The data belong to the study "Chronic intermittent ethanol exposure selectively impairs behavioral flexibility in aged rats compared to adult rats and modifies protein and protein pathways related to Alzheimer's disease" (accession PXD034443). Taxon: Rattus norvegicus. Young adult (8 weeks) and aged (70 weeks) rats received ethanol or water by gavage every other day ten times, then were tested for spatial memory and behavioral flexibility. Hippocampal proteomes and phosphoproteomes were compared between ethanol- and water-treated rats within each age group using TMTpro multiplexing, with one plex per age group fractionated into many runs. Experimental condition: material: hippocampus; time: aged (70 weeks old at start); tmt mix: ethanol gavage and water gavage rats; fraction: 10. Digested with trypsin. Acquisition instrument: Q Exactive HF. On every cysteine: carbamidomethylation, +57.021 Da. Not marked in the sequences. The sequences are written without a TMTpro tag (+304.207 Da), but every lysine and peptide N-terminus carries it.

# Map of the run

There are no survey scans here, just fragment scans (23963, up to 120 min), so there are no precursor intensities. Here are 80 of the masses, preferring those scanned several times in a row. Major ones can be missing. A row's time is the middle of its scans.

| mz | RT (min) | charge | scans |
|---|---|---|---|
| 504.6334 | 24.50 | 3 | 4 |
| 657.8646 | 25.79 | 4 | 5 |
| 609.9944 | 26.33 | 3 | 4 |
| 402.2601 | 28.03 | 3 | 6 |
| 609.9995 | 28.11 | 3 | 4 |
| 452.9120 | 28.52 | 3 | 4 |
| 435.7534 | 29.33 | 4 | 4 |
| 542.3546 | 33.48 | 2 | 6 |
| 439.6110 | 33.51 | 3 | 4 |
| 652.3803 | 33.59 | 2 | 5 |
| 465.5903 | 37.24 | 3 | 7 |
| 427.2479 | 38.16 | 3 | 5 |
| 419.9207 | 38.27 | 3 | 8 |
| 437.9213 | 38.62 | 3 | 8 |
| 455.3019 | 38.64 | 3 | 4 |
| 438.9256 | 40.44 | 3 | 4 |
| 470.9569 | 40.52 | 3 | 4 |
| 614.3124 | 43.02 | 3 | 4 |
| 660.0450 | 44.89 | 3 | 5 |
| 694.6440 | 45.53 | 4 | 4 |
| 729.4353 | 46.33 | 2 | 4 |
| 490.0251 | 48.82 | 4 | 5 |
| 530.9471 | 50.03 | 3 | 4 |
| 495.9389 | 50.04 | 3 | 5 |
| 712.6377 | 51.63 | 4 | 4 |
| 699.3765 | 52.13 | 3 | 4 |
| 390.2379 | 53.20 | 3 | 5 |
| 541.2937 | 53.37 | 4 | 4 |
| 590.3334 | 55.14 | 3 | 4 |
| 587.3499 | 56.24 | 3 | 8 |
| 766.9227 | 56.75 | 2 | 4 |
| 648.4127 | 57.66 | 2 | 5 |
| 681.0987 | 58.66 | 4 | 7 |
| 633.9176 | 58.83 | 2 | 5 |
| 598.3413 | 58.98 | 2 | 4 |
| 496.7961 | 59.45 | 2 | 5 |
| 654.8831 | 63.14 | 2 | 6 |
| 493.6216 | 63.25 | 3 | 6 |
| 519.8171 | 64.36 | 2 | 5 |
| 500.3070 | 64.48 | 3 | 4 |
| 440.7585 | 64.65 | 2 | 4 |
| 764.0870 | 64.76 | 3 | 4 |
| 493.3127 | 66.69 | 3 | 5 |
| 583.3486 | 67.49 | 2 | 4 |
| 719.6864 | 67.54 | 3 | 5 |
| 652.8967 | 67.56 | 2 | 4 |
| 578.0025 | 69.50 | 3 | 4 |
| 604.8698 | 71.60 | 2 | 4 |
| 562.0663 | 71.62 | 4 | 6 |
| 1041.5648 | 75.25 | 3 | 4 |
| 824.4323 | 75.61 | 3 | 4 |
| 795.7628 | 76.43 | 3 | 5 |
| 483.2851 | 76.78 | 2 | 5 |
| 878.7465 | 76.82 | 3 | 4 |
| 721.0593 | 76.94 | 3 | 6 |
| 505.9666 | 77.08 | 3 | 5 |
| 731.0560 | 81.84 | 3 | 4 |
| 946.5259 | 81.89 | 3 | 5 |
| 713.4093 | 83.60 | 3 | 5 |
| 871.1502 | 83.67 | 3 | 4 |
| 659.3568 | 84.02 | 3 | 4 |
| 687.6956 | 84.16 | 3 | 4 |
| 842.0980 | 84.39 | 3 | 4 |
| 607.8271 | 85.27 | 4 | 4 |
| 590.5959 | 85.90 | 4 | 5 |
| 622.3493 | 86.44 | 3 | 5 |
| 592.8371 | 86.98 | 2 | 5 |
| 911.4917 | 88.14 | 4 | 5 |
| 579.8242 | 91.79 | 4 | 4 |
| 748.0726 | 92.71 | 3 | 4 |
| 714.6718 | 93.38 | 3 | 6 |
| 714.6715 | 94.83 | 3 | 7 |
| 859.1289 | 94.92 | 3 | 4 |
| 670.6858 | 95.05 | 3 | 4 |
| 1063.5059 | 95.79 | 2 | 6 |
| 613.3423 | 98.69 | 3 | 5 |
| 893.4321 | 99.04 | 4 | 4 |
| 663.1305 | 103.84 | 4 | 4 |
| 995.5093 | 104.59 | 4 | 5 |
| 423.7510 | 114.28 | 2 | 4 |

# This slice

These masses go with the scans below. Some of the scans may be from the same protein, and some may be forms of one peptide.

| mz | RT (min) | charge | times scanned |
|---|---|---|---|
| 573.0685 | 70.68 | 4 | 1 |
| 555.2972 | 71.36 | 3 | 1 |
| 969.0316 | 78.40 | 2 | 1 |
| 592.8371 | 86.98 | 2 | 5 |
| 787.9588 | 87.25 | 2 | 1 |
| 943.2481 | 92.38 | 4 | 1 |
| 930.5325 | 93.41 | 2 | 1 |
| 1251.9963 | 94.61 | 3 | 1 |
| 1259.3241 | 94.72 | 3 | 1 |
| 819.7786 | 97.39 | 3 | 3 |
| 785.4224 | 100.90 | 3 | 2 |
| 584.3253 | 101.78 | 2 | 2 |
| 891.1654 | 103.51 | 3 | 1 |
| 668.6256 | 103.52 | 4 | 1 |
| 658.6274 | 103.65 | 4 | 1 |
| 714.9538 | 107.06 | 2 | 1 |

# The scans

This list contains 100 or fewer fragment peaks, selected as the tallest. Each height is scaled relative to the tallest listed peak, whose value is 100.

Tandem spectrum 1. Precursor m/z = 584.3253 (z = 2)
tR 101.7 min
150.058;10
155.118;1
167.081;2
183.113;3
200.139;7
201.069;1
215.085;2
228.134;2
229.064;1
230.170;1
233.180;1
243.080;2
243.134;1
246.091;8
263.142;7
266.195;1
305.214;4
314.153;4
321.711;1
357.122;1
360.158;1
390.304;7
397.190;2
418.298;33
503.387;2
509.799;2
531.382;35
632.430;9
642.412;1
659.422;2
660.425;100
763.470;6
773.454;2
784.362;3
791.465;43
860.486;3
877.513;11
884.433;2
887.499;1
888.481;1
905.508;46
Possible identities:
1. LLEMNLM - 99%
Source protein: Clathrin heavy chain 1 (Cltc, P11442)
Annotated peaks: 150.058 (y1) | 200.139 (int(NL-CO)) | 228.134 (int(NL)) | 243.134 (int(LE)) | 246.091 (int(MN)) | 263.142 (y2) | 305.214 (intact tag) | 360.158 (y3-NH3) | 390.304 (a1) | 418.298 (b1) | 503.387 (a2) | 531.382 (b2) | 632.430 (a3) | 642.412 (b3-H2O) | 660.425 (b3) | 763.470 (a4) | 773.454 (b4-H2O) | 791.465 (b4) | 877.513 (a5) | 887.499 (b5-H2O) | 888.481 (b5-NH3) | 905.508 (b5)

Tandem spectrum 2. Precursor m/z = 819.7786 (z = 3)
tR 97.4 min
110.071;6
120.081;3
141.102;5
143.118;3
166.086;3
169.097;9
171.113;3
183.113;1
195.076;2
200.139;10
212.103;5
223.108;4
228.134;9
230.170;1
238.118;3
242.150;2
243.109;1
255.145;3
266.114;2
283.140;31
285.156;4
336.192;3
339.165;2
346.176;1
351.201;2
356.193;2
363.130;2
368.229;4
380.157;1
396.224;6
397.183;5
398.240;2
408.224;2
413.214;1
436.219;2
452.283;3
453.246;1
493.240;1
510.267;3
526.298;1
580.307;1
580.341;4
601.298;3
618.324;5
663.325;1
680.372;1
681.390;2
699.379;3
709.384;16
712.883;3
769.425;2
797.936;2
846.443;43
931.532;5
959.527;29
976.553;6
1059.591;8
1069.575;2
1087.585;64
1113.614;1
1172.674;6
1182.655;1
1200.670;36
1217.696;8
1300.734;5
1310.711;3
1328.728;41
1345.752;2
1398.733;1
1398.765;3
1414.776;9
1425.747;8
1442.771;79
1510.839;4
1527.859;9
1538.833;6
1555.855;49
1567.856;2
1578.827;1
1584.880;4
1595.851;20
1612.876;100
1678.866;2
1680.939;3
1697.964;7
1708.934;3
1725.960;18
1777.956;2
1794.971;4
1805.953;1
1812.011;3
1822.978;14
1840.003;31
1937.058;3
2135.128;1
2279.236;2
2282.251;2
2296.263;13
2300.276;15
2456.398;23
Possible identities:
1. FQEHLQLQNLGINPANIGF - 99%
Source protein: Clathrin heavy chain 1 (Cltc, P11442)
Annotated peaks: 110.071 (H immonium) | 120.081 (F immonium) | 141.102 (int(PA-CO)) | 143.118 (int(LG-CO)) | 166.086 (y1) | 169.097 (int(PA)) | 171.113 (int(LG)) | 200.139 (int(NL-CO)) | 212.103 (int(NP)) | 223.108 (y2) | 228.134 (int(NL)) | 242.150 (int(LQ)) | 243.109 (int(QN)) | 283.140 (int(NPA)) | 285.156 (int(NLG)) | 336.192 (y3) | 356.193 (int(LQN)) | 396.224 (int(INPA)) | 397.183 (int(NPAN)) | 398.240 (int(NLGI)) | 413.214 (int(QNLG)) | 452.283 (b1) | 453.246 (int(PANIG)) | 580.341 (b2) | 601.298 (y6-NH3) | 618.324 (y6) | 681.390 (a3) | 709.384 (b3) | 712.883 (b9-H2O++) | 769.425 (b10-H2O++) | 797.936 (b11-H2O++) | 846.443 (b4) | 931.532 (a5) | 959.527 (b5) | 1059.591 (a6) | 1069.575 (b6-H2O) | 1087.585 (b6) | 1172.674 (a7) | 1182.655 (b7-H2O) | 1200.670 (b7) | 1300.734 (a8) | 1310.711 (b8-H2O) | 1328.728 (b8) | 1414.776 (a9) | 1425.747 (b9-NH3) | 1442.771 (b9) | 1527.859 (a10) | 1538.833 (b10-NH3) | 1555.855 (b10) | 1584.880 (a11) | 1595.851 (b11-NH3) | 1612.876 (b11) | 1697.964 (a12) | 1708.934 (b12-NH3) | 1725.960 (b12) | 1812.011 (a13) | 1822.978 (b13-NH3) | 1840.003 (b13) | 1937.058 (b14)

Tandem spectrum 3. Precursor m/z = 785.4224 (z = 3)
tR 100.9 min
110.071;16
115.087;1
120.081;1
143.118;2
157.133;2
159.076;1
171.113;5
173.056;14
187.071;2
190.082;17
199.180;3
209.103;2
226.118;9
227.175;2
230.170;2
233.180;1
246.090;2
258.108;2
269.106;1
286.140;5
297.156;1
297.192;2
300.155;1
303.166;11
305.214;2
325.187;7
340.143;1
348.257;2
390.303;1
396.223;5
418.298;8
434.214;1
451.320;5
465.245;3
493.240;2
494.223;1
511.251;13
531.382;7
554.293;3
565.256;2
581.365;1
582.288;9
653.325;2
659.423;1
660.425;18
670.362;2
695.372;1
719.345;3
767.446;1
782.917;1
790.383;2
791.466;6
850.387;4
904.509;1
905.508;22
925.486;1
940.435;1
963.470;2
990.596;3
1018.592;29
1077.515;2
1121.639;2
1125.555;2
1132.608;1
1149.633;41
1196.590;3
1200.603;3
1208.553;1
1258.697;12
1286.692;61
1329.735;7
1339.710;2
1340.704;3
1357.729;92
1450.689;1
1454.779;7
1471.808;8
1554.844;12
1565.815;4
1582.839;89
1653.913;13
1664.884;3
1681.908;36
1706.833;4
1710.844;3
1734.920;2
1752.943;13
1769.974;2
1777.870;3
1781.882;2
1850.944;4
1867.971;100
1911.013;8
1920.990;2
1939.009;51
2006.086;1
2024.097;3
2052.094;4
Compared with scan 1, this peptide measures about 1186.61 Da heavier. The peaks in common include that scan's b1, b2, b3, b4 and b5.
Possible identities:
1. LLEMNLMHAPQVADAILGN - 99%
Source protein: Clathrin heavy chain 1 (Cltc, P11442)
Annotated peaks: 110.071 (H immonium) | 143.118 (int(VA-CO)) | 159.076 (int(AD-CO)) | 171.113 (int(VA)) | 173.056 (y2-NH3) | 187.071 (int(AD)) | 190.082 (y2) | 199.180 (int(IL-CO)) | 209.103 (int(HA)) | 226.118 (int(PQ)) | 227.175 (int(IL)) | 246.090 (int(MN)) | 258.108 (int(ADA)) | 269.106 (int(MH)) | 286.140 (y3-NH3) | 297.156 (int(APQ)) | 300.155 (int(DAI)) | 303.166 (y3) | 305.214 (intact tag) | 325.187 (int(PQV)) | 340.143 (int(MHA)) | 390.303 (a1) | 396.223 (int(APQV)) | 418.298 (b1) | 434.214 (int(HAPQ)) | 511.251 (int(PQVAD)) | 531.382 (b2) | 582.288 (int(PQVADA)) | 660.425 (b3) | 670.362 (b9-H2O++) | 782.917 (b11-H2O++) | 791.466 (b4) | 905.508 (b5) | 925.486 (b14-H2O++) | 990.596 (a6) | 1018.592 (b6) | 1121.639 (a7) | 1132.608 (b7-NH3) | 1149.633 (b7) | 1258.697 (a8) | 1286.692 (b8) | 1329.735 (a9) | 1339.710 (b9-H2O) | 1340.704 (b9-NH3) | 1357.729 (b9) | 1454.779 (b10) | 1554.844 (a11) | 1565.815 (b11-NH3) | 1582.839 (b11) | 1653.913 (a12) | 1664.884 (b12-NH3) | 1681.908 (b12) | 1734.920 (b13-H2O) | 1752.943 (b13) | 1850.944 (b14-NH3) | 1867.971 (b14) | 1911.013 (a15) | 1920.990 (b15-H2O) | 1939.009 (b15) | 2024.097 (a16) | 2052.094 (b16)

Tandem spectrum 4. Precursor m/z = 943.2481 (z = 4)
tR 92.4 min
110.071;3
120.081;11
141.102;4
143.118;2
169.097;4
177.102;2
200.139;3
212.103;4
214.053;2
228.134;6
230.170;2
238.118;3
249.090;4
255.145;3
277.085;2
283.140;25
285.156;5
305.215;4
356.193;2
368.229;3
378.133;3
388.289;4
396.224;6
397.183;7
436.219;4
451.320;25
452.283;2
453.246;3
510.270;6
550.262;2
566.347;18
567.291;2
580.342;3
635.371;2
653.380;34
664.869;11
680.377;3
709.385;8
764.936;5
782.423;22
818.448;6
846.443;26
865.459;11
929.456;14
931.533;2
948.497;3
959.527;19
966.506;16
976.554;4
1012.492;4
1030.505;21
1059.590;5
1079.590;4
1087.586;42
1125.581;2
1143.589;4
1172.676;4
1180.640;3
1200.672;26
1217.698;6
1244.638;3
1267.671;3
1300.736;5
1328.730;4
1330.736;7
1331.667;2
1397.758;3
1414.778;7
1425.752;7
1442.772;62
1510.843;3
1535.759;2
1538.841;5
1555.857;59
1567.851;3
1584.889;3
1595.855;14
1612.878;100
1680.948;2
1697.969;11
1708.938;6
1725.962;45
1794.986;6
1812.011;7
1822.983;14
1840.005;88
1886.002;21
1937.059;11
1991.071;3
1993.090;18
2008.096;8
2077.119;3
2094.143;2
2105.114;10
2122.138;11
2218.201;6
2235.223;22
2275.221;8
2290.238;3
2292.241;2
Compared with scan 2, this peptide measures about 1312.65 Da heavier. Shared peaks include scan 2's b7, b8, b9, b10, b11, b12, b13 and b14. Moved by the same mass: scan 2's y2 to 1535.759 (y11 here).
Possible identities:
1. FQEHLQLQNLGINPANIGFSTLTM[Oxidation]ESDK - 99%
Source protein: Clathrin heavy chain 1 (Cltc, P11442)
Annotated peaks: 110.071 (H immonium) | 120.081 (F immonium) | 141.102 (int(PA-CO)) | 169.097 (int(PA)) | 200.139 (int(NL-CO)) | 212.103 (int(NP)) | 228.134 (int(NL)) | 249.090 (int(TM[Oxidation])) | 277.085 (int(M[Oxidation]E)) | 283.140 (int(NPA)) | 285.156 (int(NLG)) | 305.215 (intact tag) | 356.193 (int(LQN)) | 378.133 (int(TM[Oxidation]E)) | 396.224 (int(INPA)) | 397.183 (int(NPAN)) | 451.320 (y1) | 452.283 (b1) | 453.246 (int(PANIG)) | 566.347 (y2) | 580.342 (b2) | 635.371 (y3-H2O) | 653.380 (y3) | 664.869 (b8++) | 709.385 (b3) | 782.423 (y4) | 818.448 (a4) | 846.443 (b4) | 865.459 (y5-CH4SO) | 929.456 (y5) | 931.533 (a5) | 959.527 (b5) | 966.506 (y6-CH4SO) | 1012.492 (y6-H2O) | 1030.505 (y6) | 1059.590 (a6) | 1079.590 (y7-CH4SO) | 1087.586 (b6) | 1125.581 (y7-H2O) | 1143.589 (y7) | 1172.676 (a7) | 1180.640 (y8-CH4SO) | 1200.672 (b7) | 1244.638 (y8) | 1267.671 (y9-CH4SO) | 1300.736 (a8) | 1328.730 (b8) | 1331.667 (y9) | 1414.778 (a9) | 1425.752 (b9-NH3) | 1442.772 (b9) | 1535.759 (y11) | 1538.841 (b10-NH3) | 1555.857 (b10) | 1584.889 (a11) | 1595.855 (b11-NH3) | 1612.878 (b11) | 1697.969 (a12) | 1708.938 (b12-NH3) | 1725.962 (b12) | 1812.011 (a13) | 1822.983 (b13-NH3) | 1840.005 (b13) | 1937.059 (b14) | 1991.071 (b15-NH3) | 2008.096 (b15) | 2094.143 (a16) | 2105.114 (b16-NH3) | 2122.138 (b16) | 2218.201 (b17-NH3) | 2235.223 (b17) | 2275.221 (b18-NH3) | 2292.241 (b18)

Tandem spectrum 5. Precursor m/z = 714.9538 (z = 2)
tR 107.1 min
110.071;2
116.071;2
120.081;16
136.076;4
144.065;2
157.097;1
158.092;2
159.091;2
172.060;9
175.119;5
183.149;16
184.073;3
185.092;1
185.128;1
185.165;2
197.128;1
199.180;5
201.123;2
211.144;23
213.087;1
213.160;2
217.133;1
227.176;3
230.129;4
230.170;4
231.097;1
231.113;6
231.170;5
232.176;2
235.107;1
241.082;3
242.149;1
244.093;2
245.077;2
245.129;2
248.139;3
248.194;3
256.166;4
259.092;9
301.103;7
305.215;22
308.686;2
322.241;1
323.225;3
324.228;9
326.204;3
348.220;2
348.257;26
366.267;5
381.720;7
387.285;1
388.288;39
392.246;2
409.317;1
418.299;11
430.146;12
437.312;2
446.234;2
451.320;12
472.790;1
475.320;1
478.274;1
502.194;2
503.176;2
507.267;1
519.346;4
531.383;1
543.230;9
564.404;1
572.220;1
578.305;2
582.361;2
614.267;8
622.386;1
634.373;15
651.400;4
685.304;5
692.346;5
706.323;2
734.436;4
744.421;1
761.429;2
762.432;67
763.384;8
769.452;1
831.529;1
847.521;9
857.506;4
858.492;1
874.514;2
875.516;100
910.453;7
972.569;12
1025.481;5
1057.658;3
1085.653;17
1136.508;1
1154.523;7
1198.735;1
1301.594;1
Possible identities:
1. LTDQLPLIIV - 99%
Source protein: Clathrin heavy chain 1 (Cltc, P11442)
Annotated peaks: 213.160 (y2-H2O) | 231.170 (y2) | 232.176 (y2 M+1) | 305.215 (intact tag) | 324.228 (int(LPL)) | 418.299 (b1) | 437.312 (int(LPLI)) | 519.346 (b2) | 634.373 (b3) | 734.436 (a4) | 744.421 (b4-H2O) | 762.432 (b4) | 847.521 (a5) | 857.506 (b5-H2O) | 858.492 (b5-NH3) | 875.516 (b5) | 972.569 (b6) | 1057.658 (a7) | 1085.653 (b7) | 1198.735 (b8)

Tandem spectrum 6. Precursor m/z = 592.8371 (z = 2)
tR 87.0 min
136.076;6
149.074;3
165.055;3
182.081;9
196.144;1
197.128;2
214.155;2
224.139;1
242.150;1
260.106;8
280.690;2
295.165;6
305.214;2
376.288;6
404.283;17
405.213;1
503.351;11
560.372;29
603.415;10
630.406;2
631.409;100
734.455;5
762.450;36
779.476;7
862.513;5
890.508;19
Possible identities:
1. VVGAMQLY - 99%
Source protein: Clathrin heavy chain 1 (Cltc, P11442)
Annotated peaks: 136.076 (Y immonium) | 182.081 (y1) | 214.155 (int(QL-CO)) | 242.150 (int(QL)) | 260.106 (int(MQ)) | 295.165 (y2) | 305.214 (intact tag) | 376.288 (a1) | 404.283 (b1) | 405.213 (y3-H2O) | 503.351 (b2) | 560.372 (b3) | 603.415 (a4) | 631.409 (b4) | 734.455 (a5) | 762.450 (b5) | 862.513 (a6) | 890.508 (b6)

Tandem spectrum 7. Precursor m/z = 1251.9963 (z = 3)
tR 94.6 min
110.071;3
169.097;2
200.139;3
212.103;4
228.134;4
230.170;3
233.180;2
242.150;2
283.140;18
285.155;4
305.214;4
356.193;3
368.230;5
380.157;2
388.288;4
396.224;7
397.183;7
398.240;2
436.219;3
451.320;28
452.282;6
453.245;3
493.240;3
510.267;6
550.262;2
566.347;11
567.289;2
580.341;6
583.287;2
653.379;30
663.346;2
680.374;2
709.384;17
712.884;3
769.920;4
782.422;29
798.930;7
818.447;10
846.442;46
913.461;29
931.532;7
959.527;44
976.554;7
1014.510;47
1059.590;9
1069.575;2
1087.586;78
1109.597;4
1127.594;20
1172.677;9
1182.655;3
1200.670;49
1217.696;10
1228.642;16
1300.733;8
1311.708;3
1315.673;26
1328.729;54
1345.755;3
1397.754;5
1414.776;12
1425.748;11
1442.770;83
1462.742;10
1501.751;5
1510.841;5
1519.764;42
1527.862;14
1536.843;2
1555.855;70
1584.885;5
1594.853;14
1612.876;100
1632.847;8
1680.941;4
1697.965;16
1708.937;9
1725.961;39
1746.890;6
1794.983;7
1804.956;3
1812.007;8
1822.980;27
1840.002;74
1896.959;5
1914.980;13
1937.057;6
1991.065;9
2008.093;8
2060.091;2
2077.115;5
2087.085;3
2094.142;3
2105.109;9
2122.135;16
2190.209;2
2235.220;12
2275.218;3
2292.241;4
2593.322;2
Against scan 4, this peptide measures about 16.00 Da lighter. Shared peaks include scan 4's b15, b16, b17, b18, y1, y2, y3 and y4. Moved by the same mass: scan 4's y5 to 913.461, y6 to 1014.510, y7 to 1127.594, y8 to 1228.642, y9 to 1315.673.
Possible identities:
1. FQEHLQLQNLGINPANIGFSTLTMESDK - 99%
Source protein: Clathrin heavy chain 1 (Cltc, P11442)
Annotated peaks: 110.071 (H immonium) | 169.097 (int(PA)) | 200.139 (int(NL-CO)) | 212.103 (int(NP)) | 228.134 (int(NL)) | 242.150 (int(LQ)) | 283.140 (int(NPA)) | 285.155 (int(NLG)) | 305.214 (intact tag) | 356.193 (int(LQN)) | 396.224 (int(INPA)) | 397.183 (int(NPAN)) | 398.240 (int(NLGI)) | 451.320 (y1) | 452.282 (b1) | 453.245 (int(PANIG)) | 566.347 (y2) | 580.341 (b2) | 653.379 (y3) | 709.384 (b3) | 712.884 (b9-H2O++) | 769.920 (b10-NH3++) | 782.422 (y4) | 818.447 (a4) | 846.442 (b4) | 913.461 (y5) | 931.532 (a5) | 959.527 (b5) | 1014.510 (y6) | 1059.590 (a6) | 1069.575 (b6-H2O) | 1087.586 (b6) | 1127.594 (y7) | 1172.677 (a7) | 1182.655 (b7-H2O) | 1200.670 (b7) | 1228.642 (y8) | 1300.733 (a8) | 1311.708 (b8-NH3) | 1315.673 (y9) | 1328.729 (b8) | 1414.776 (a9) | 1425.748 (b9-NH3) | 1442.770 (b9) | 1462.742 (y10) | 1501.751 (y11-H2O) | 1519.764 (y11) | 1527.862 (a10) | 1555.855 (b10) | 1584.885 (a11) | 1612.876 (b11) | 1632.847 (y12) | 1697.965 (a12) | 1708.937 (b12-NH3) | 1725.961 (b12) | 1746.890 (y13) | 1812.007 (a13) | 1822.980 (b13-NH3) | 1840.002 (b13) | 1896.959 (y15-H2O) | 1914.980 (y15) | 1937.057 (b14) | 1991.065 (b15-NH3) | 2008.093 (b15) | 2094.142 (a16) | 2105.109 (b16-NH3) | 2122.135 (b16) | 2235.220 (b17) | 2275.218 (b18-NH3) | 2292.241 (b18)

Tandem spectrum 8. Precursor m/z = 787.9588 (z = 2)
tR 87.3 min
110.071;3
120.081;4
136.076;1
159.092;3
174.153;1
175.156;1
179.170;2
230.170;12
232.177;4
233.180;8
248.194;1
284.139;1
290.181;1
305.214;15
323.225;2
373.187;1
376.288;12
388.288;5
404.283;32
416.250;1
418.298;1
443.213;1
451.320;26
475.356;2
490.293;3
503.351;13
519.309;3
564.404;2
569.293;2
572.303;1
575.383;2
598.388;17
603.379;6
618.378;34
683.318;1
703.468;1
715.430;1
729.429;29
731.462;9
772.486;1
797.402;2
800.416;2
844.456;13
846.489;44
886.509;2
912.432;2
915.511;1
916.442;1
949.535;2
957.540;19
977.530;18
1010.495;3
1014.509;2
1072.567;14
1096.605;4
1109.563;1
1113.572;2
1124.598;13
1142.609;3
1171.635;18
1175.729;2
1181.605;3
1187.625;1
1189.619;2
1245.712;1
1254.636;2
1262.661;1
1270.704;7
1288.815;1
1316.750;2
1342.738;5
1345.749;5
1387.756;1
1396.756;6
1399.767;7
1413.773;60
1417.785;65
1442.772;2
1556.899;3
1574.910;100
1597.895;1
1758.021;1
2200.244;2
Possible identities:
1. VVDLDMFK - 99%
Source protein: Prolyl endopeptidase-like (Prepl, Q5HZA6)
Annotated peaks: 120.081 (F immonium) | 305.214 (intact tag) | 376.288 (a1) | 404.283 (b1) | 443.213 (int(VDLD)) | 451.320 (y1) | 475.356 (a2) | 503.351 (b2) | 598.388 (y2) | 618.378 (b3) | 703.468 (a4) | 729.429 (y3) | 731.462 (b4) | 844.456 (y4) | 846.489 (b5) | 949.535 (a6) | 957.540 (y5) | 977.530 (b6) | 1072.567 (y6) | 1096.605 (a7) | 1124.598 (b7) | 1171.635 (y7) | 1574.910 (p)

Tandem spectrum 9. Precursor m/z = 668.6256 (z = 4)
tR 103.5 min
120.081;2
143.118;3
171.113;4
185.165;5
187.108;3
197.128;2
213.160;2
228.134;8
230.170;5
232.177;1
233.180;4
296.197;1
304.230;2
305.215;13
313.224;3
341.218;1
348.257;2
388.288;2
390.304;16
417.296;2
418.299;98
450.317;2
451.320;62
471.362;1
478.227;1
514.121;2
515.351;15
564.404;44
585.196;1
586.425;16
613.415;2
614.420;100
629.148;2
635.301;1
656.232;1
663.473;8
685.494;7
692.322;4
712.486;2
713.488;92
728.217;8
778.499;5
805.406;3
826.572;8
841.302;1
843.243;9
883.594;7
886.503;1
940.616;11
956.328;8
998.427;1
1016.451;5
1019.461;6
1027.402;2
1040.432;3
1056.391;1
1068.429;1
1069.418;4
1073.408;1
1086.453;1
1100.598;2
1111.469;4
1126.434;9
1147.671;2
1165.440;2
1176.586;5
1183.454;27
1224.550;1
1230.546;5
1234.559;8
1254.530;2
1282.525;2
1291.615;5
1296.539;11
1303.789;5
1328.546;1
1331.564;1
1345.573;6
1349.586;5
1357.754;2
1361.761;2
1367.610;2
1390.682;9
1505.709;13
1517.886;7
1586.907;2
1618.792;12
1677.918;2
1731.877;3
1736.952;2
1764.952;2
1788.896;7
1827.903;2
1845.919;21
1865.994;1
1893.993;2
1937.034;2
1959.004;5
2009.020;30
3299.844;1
Possible identities:
1. LPVVIGGLLDVDCSEDVIK and a sodium ion in place of a proton (+21.982 Da), position not fixed by the fragments - 90%
Source protein: Clathrin heavy chain 1 (Cltc, P11442)
Annotated peaks: 143.118 (int(IG-CO)) | 171.113 (int(IG)) | 185.165 (int(VI-CO)) | 197.128 (int(PV)) | 213.160 (int(VI)) | 228.134 (int(IGG)) | 296.197 (int(PVV)) | 305.215 (intact tag) | 341.218 (int(IGGL)) | 390.304 (a1) | 418.299 (b1) | 451.320 (y1) | 514.121 (int(D[Cation:Na]CSE)) | 515.351 (b2) | 564.404 (y2) | 586.425 (a3) | 614.420 (b3) | 663.473 (y3) | 685.494 (a4) | 713.488 (b4) | 778.499 (y4) | 826.572 (b5) | 883.594 (b6) | 940.616 (b7) | 1291.615 (y8) | 1390.682 (y9) | 1505.709 (y10) | 1517.886 (b12) | 1618.792 (y11) | 1677.918 (b13) | 1731.877 (y12) | 1736.952 (a14) | 1764.952 (b14) | 1788.896 (y13) | 1827.903 (y14-H2O) | 1845.919 (y14) | 1865.994 (a15) | 1893.993 (b15) | 1959.004 (y15) | 2009.020 (b16)

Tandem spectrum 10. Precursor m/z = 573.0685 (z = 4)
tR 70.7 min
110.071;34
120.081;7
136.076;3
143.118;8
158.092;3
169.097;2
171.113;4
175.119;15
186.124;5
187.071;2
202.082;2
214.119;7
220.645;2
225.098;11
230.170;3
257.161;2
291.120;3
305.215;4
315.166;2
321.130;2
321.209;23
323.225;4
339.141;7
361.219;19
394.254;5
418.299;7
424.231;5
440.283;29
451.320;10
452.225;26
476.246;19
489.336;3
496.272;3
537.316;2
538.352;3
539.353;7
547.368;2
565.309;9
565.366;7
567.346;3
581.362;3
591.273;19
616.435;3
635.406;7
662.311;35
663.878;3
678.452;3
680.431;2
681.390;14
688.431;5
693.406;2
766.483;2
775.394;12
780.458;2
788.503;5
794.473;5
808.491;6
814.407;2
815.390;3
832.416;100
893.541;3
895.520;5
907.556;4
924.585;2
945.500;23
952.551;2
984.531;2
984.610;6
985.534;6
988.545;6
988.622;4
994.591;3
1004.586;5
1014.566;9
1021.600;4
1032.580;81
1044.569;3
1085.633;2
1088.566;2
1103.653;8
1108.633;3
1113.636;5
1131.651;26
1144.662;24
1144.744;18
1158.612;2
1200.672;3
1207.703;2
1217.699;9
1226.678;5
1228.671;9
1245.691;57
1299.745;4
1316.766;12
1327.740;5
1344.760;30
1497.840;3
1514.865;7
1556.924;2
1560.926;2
Possible identities:
1. HSNLLYVNVIGLADDSVR - 99%
Source protein: Prolyl endopeptidase-like (Prepl, Q5HZA6)
Annotated peaks: 110.071 (H immonium) | 136.076 (Y immonium) | 143.118 (int(IG-CO)) | 158.092 (y1-NH3) | 171.113 (int(IG)) | 175.119 (y1) | 186.124 (int(VN-CO)) | 187.071 (int(AD)) | 202.082 (int(SN)) | 214.119 (int(VN)) | 257.161 (y2-NH3) | 305.215 (intact tag) | 315.166 (int(SNL)) | 361.219 (y3) | 476.246 (y4) | 591.273 (y5) | 662.311 (y6) | 663.878 (b9-H2O++) | 775.394 (y7) | 814.407 (y8-H2O) | 815.390 (y8-NH3) | 832.416 (y8) | 945.500 (y9) | 1004.586 (a6) | 1014.566 (b6-H2O) | 1032.580 (b6) | 1044.569 (y10) | 1103.653 (a7) | 1113.636 (b7-H2O) | 1131.651 (b7) | 1158.612 (y11) | 1217.699 (a8) | 1228.671 (b8-NH3) | 1245.691 (b8) | 1316.766 (a9) | 1327.740 (b9-NH3) | 1344.760 (b9) | 1497.840 (b11-NH3) | 1514.865 (b11)

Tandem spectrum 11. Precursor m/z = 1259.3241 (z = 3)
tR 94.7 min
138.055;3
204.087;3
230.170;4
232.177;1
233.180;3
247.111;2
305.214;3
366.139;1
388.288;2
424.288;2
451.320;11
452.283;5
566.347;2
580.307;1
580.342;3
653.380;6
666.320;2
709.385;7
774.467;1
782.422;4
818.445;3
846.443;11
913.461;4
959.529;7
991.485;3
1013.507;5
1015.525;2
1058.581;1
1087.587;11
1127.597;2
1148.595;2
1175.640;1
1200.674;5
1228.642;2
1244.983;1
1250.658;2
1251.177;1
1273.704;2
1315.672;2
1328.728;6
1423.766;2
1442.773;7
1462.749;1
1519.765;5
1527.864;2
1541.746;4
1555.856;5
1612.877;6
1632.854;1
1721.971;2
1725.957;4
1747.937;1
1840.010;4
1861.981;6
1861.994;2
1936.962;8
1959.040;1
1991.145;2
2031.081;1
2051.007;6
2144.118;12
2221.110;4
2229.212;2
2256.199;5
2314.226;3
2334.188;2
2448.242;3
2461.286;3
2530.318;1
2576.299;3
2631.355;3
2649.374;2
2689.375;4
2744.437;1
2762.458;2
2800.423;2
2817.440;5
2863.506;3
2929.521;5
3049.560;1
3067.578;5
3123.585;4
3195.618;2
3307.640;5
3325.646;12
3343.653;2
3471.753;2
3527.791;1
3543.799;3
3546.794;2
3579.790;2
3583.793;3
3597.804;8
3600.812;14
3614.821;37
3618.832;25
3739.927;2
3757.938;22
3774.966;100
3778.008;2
Possible identities: no peptide assigned

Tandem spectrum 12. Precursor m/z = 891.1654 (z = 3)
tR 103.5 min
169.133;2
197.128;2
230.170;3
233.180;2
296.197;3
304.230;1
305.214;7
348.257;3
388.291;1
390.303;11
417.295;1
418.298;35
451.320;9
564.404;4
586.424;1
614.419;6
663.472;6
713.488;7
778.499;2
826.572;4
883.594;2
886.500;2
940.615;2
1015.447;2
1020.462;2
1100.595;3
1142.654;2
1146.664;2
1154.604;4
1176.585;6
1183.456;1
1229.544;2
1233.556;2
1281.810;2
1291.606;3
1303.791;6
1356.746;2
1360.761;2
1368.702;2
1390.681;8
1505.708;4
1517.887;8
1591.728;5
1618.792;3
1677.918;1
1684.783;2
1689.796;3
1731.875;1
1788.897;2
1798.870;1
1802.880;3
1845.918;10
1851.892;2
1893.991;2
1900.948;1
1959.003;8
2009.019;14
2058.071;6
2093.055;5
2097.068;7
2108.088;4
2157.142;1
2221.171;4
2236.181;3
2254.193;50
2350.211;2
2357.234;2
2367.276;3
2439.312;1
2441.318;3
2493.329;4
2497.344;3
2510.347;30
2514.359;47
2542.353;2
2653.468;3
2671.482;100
The same neutral mass as scan 9, in a different charge state and at about the same time. Recurring here: scan 9's y8, y9, y10, y11, y12, y13, y14 and y15.
Possible identities:
1. LPVVIGGLLDVDCSEDVIK plus a sodium ion in place of a proton (+21.982 Da), site not determined - 90%
Source protein: Clathrin heavy chain 1 (Cltc, P11442)
Annotated peaks: 169.133 (int(PV-CO)) | 197.128 (int(PV)) | 296.197 (int(PVV)) | 305.214 (intact tag) | 390.303 (a1) | 418.298 (b1) | 451.320 (y1) | 564.404 (y2) | 586.424 (a3) | 614.419 (b3) | 663.472 (y3) | 713.488 (b4) | 778.499 (y4) | 826.572 (b5) | 883.594 (b6) | 940.615 (b7) | 1154.604 (y7) | 1281.810 (b10) | 1291.606 (y8) | 1390.681 (y9) | 1505.708 (y10) | 1517.887 (b12) | 1618.792 (y11) | 1677.918 (b13) | 1731.875 (y12) | 1788.897 (y13) | 1845.918 (y14) | 1893.991 (b15) | 1959.003 (y15) | 2009.019 (b16) | 2058.071 (y16) | 2108.088 (b17) | 2157.142 (y17) | 2221.171 (b18) | 2236.181 (y18-H2O) | 2254.193 (y18) | 2671.482 (p)

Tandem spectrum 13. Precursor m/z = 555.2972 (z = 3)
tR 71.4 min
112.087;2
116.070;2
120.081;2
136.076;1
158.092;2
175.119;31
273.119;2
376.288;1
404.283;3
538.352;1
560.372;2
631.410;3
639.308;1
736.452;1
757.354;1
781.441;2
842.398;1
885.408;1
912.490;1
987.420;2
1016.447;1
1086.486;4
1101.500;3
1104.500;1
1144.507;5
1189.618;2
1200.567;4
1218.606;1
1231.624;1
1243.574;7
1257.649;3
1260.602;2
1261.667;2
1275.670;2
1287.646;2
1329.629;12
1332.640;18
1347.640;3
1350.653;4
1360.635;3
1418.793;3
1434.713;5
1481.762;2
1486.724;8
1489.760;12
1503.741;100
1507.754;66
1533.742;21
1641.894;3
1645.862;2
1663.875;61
Possible identities: unidentified

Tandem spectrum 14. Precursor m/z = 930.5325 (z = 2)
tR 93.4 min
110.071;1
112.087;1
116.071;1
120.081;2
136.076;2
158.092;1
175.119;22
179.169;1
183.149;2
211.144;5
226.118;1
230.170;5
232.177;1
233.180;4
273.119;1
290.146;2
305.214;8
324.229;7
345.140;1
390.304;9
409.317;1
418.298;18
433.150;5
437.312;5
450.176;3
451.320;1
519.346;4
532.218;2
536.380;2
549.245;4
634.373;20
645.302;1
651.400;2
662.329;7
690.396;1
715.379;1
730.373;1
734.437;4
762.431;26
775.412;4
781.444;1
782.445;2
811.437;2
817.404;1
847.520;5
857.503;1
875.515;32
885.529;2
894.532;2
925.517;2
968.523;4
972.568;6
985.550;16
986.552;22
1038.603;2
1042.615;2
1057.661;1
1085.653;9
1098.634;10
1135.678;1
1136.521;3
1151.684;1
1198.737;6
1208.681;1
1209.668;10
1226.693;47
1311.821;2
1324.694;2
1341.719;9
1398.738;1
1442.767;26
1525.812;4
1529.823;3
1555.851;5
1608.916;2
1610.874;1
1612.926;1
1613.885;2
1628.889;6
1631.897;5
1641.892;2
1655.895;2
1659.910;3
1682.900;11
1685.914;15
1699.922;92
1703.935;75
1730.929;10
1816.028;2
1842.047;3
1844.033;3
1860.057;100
Against scan 5, this peptide measures about 431.16 Da heavier. Shared peaks include scan 5's b1, b2, b3, b4, b5, b6, b7 and b8. Moved by the same mass: that scan's y2 to 662.329 (y5 here).
Possible identities:
1. LTDQLPLIIVCDR - 99%
Source protein: Clathrin heavy chain 1 (Cltc, P11442)
Annotated peaks: 112.087 (R-NH3 immonium) | 158.092 (y1-NH3) | 175.119 (y1) | 183.149 (int(LP-CO)) | 211.144 (int(LP)) | 273.119 (y2-NH3) | 290.146 (y2) | 305.214 (intact tag) | 324.229 (int(LPL)) | 345.140 (int(TDQ)) | 390.304 (a1) | 418.298 (b1) | 433.150 (y3-NH3) | 437.312 (int(LPLI)) | 450.176 (y3) | 519.346 (b2) | 532.218 (y4-NH3) | 536.380 (int(PLIIV)) | 549.245 (y4) | 634.373 (b3) | 645.302 (y5-NH3) | 662.329 (y5) | 734.437 (a4) | 762.431 (b4) | 775.412 (y6) | 847.520 (a5) | 857.503 (b5-H2O) | 875.515 (b5) | 968.523 (y8-NH3) | 972.568 (b6) | 985.550 (y8) | 1057.661 (a7) | 1085.653 (b7) | 1098.634 (y9) | 1198.737 (b8) | 1208.681 (y10-H2O) | 1209.668 (y10-NH3) | 1226.693 (y10) | 1311.821 (b9) | 1324.694 (y11-NH3) | 1341.719 (y11) | 1442.767 (y12) | 1860.057 (p)

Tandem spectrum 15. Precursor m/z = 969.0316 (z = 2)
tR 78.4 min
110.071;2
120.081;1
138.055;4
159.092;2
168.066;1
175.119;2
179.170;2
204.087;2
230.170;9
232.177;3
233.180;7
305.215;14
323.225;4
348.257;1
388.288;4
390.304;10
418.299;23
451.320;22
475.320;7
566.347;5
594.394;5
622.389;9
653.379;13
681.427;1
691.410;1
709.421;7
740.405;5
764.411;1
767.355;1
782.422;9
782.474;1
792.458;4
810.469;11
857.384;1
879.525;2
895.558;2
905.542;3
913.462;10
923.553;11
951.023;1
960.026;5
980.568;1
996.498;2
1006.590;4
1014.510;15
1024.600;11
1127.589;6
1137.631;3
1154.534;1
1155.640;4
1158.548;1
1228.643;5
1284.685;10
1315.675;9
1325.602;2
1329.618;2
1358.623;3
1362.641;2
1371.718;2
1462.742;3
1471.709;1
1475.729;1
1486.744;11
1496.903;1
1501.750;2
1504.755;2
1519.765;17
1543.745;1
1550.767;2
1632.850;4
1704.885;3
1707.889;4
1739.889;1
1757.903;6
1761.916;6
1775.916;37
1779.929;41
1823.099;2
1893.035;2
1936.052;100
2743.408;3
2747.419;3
Relative to scan 7, this peptide measures about 1816.92 Da lighter. Shared peaks include scan 7's y4, y5, y6, y7, y8, y9, y10 and y11. Shifted by that mass: that scan's b17 to 418.299 (b1 here), b18 to 475.320 (b2 here).
Possible identities:
1. IGFSTLTMESDK - 99%
Source protein: Clathrin heavy chain 1 (Cltc, P11442)
Annotated peaks: 120.081 (F immonium) | 305.215 (intact tag) | 390.304 (a1) | 418.299 (b1) | 451.320 (y1) | 475.320 (b2) | 566.347 (y2) | 594.394 (a3) | 622.389 (b3) | 653.379 (y3) | 681.427 (a4) | 691.410 (b4-H2O) | 709.421 (b4) | 764.411 (y4-H2O) | 782.422 (y4) | 782.474 (a5) | 792.458 (b5-H2O) | 810.469 (b5) | 895.558 (a6) | 905.542 (b6-H2O) | 913.462 (y5) | 923.553 (b6) | 960.026 (p-H2O++) | 996.498 (y6-H2O) | 1006.590 (b7-H2O) | 1014.510 (y6) | 1024.600 (b7) | 1127.589 (y7) | 1137.631 (b8-H2O) | 1155.640 (b8) | 1228.643 (y8) | 1284.685 (b9) | 1315.675 (y9) | 1371.718 (b10) | 1462.742 (y10) | 1486.744 (b11) | 1501.750 (y11-H2O) | 1519.765 (y11)

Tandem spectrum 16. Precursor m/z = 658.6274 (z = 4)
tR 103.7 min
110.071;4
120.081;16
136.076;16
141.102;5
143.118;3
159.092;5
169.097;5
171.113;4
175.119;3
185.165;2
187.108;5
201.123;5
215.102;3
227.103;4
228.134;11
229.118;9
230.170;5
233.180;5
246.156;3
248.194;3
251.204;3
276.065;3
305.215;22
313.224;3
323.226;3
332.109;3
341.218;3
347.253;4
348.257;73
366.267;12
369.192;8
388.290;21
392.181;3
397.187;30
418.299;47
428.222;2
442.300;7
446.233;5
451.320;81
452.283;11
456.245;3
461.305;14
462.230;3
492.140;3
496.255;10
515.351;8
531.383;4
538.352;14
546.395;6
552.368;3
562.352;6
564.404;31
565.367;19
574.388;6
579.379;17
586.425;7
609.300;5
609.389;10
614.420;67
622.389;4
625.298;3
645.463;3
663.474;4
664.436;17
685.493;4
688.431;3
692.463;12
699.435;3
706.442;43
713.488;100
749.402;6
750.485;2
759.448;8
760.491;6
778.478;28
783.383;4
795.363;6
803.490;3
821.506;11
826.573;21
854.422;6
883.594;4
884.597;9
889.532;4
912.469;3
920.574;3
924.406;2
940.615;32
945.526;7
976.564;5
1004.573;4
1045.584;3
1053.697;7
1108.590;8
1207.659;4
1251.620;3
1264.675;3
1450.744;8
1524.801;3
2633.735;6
Relative to scan 9, this peptide measures about 39.99 Da lighter. Recurring here: scan 9's b3, b4, b5, b6, b7, y1, y2 and y3. Shifted by that mass: scan 9's y8 to 1251.620.
Possible identities:
1. LPVVIGGLLDVDCSED[Dehydrated]VIK - 75%
2. LPVVIGGLLDVDCSE[Dehydrated]DVIK - 5%
3. LPVVIGGLLDVDCS[Dehydrated]EDVIK - 5%
These differ only in where the modification sits.
Source protein: Clathrin heavy chain 1 (Cltc, P11442)
Annotated peaks for the leading candidate: 228.134 (int(IGG)) | 305.215 (intact tag) | 341.218 (int(IGGL)) | 418.299 (b1) | 451.320 (y1) | 492.140 (int(DCSE)) | 515.351 (b2) | 546.395 (y2-H2O) | 564.404 (y2) | 586.425 (a3) | 614.420 (b3) | 645.463 (y3-H2O) | 663.474 (y3) | 685.493 (a4) | 713.488 (b4) | 760.491 (y4) | 826.573 (b5) | 883.594 (b6) | 889.532 (y5) | 940.615 (b7) | 976.564 (y6) | 1053.697 (b8) | 1251.620 (y8)

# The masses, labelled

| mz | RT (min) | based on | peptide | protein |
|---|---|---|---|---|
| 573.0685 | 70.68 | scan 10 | HSNLLYVNVIGLADDSVR | Prepl |
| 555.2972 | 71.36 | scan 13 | no label | - |
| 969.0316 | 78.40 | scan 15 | IGFSTLTMESDK | Cltc |
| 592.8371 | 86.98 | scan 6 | VVGAMQLY | Cltc |
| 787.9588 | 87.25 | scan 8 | VVDLDMFK | Prepl |
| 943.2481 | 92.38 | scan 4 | FQEHLQLQNLGINPANIGFSTLTM[Oxidation]ESDK | Cltc |
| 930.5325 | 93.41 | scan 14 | LTDQLPLIIVCDR | Cltc |
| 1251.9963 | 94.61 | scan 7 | FQEHLQLQNLGINPANIGFSTLTMESDK | Cltc |
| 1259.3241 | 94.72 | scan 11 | no label | - |
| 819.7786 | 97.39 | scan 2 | FQEHLQLQNLGINPANIGF | Cltc |
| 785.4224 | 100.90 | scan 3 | LLEMNLMHAPQVADAILGN | Cltc |
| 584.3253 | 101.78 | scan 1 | LLEMNLM | Cltc |
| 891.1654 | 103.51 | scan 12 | LPVVIGGLLDVDCSEDVIK plus a sodium ion in place of a proton (+21.982 Da), site not determined | Cltc |
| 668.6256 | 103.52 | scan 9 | LPVVIGGLLDVDCSEDVIK with a sodium ion in place of a proton (+21.982 Da) (unlocalised) | Cltc |
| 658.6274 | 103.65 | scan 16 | LPVVIGGLLDVDCSED[Dehydrated]VIK (site uncertain) | Cltc |
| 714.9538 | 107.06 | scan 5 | LTDQLPLIIV | Cltc |

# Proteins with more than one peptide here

- Scans 1, 2, 3, 4, 5, 6, 7, 9, 12, 14, 15 and 16: 9 peptides of Clathrin heavy chain 1 (Cltc, P11442). These scans cover residues 9-36, 177-184, 584-602, 768-780 and 812-830 of its 1675 residues.
- Scans 8 and 10: 2 peptides of Prolyl endopeptidase-like (Prepl, Q5HZA6). These scans cover residues 348-355 and 364-381 of its 726 residues.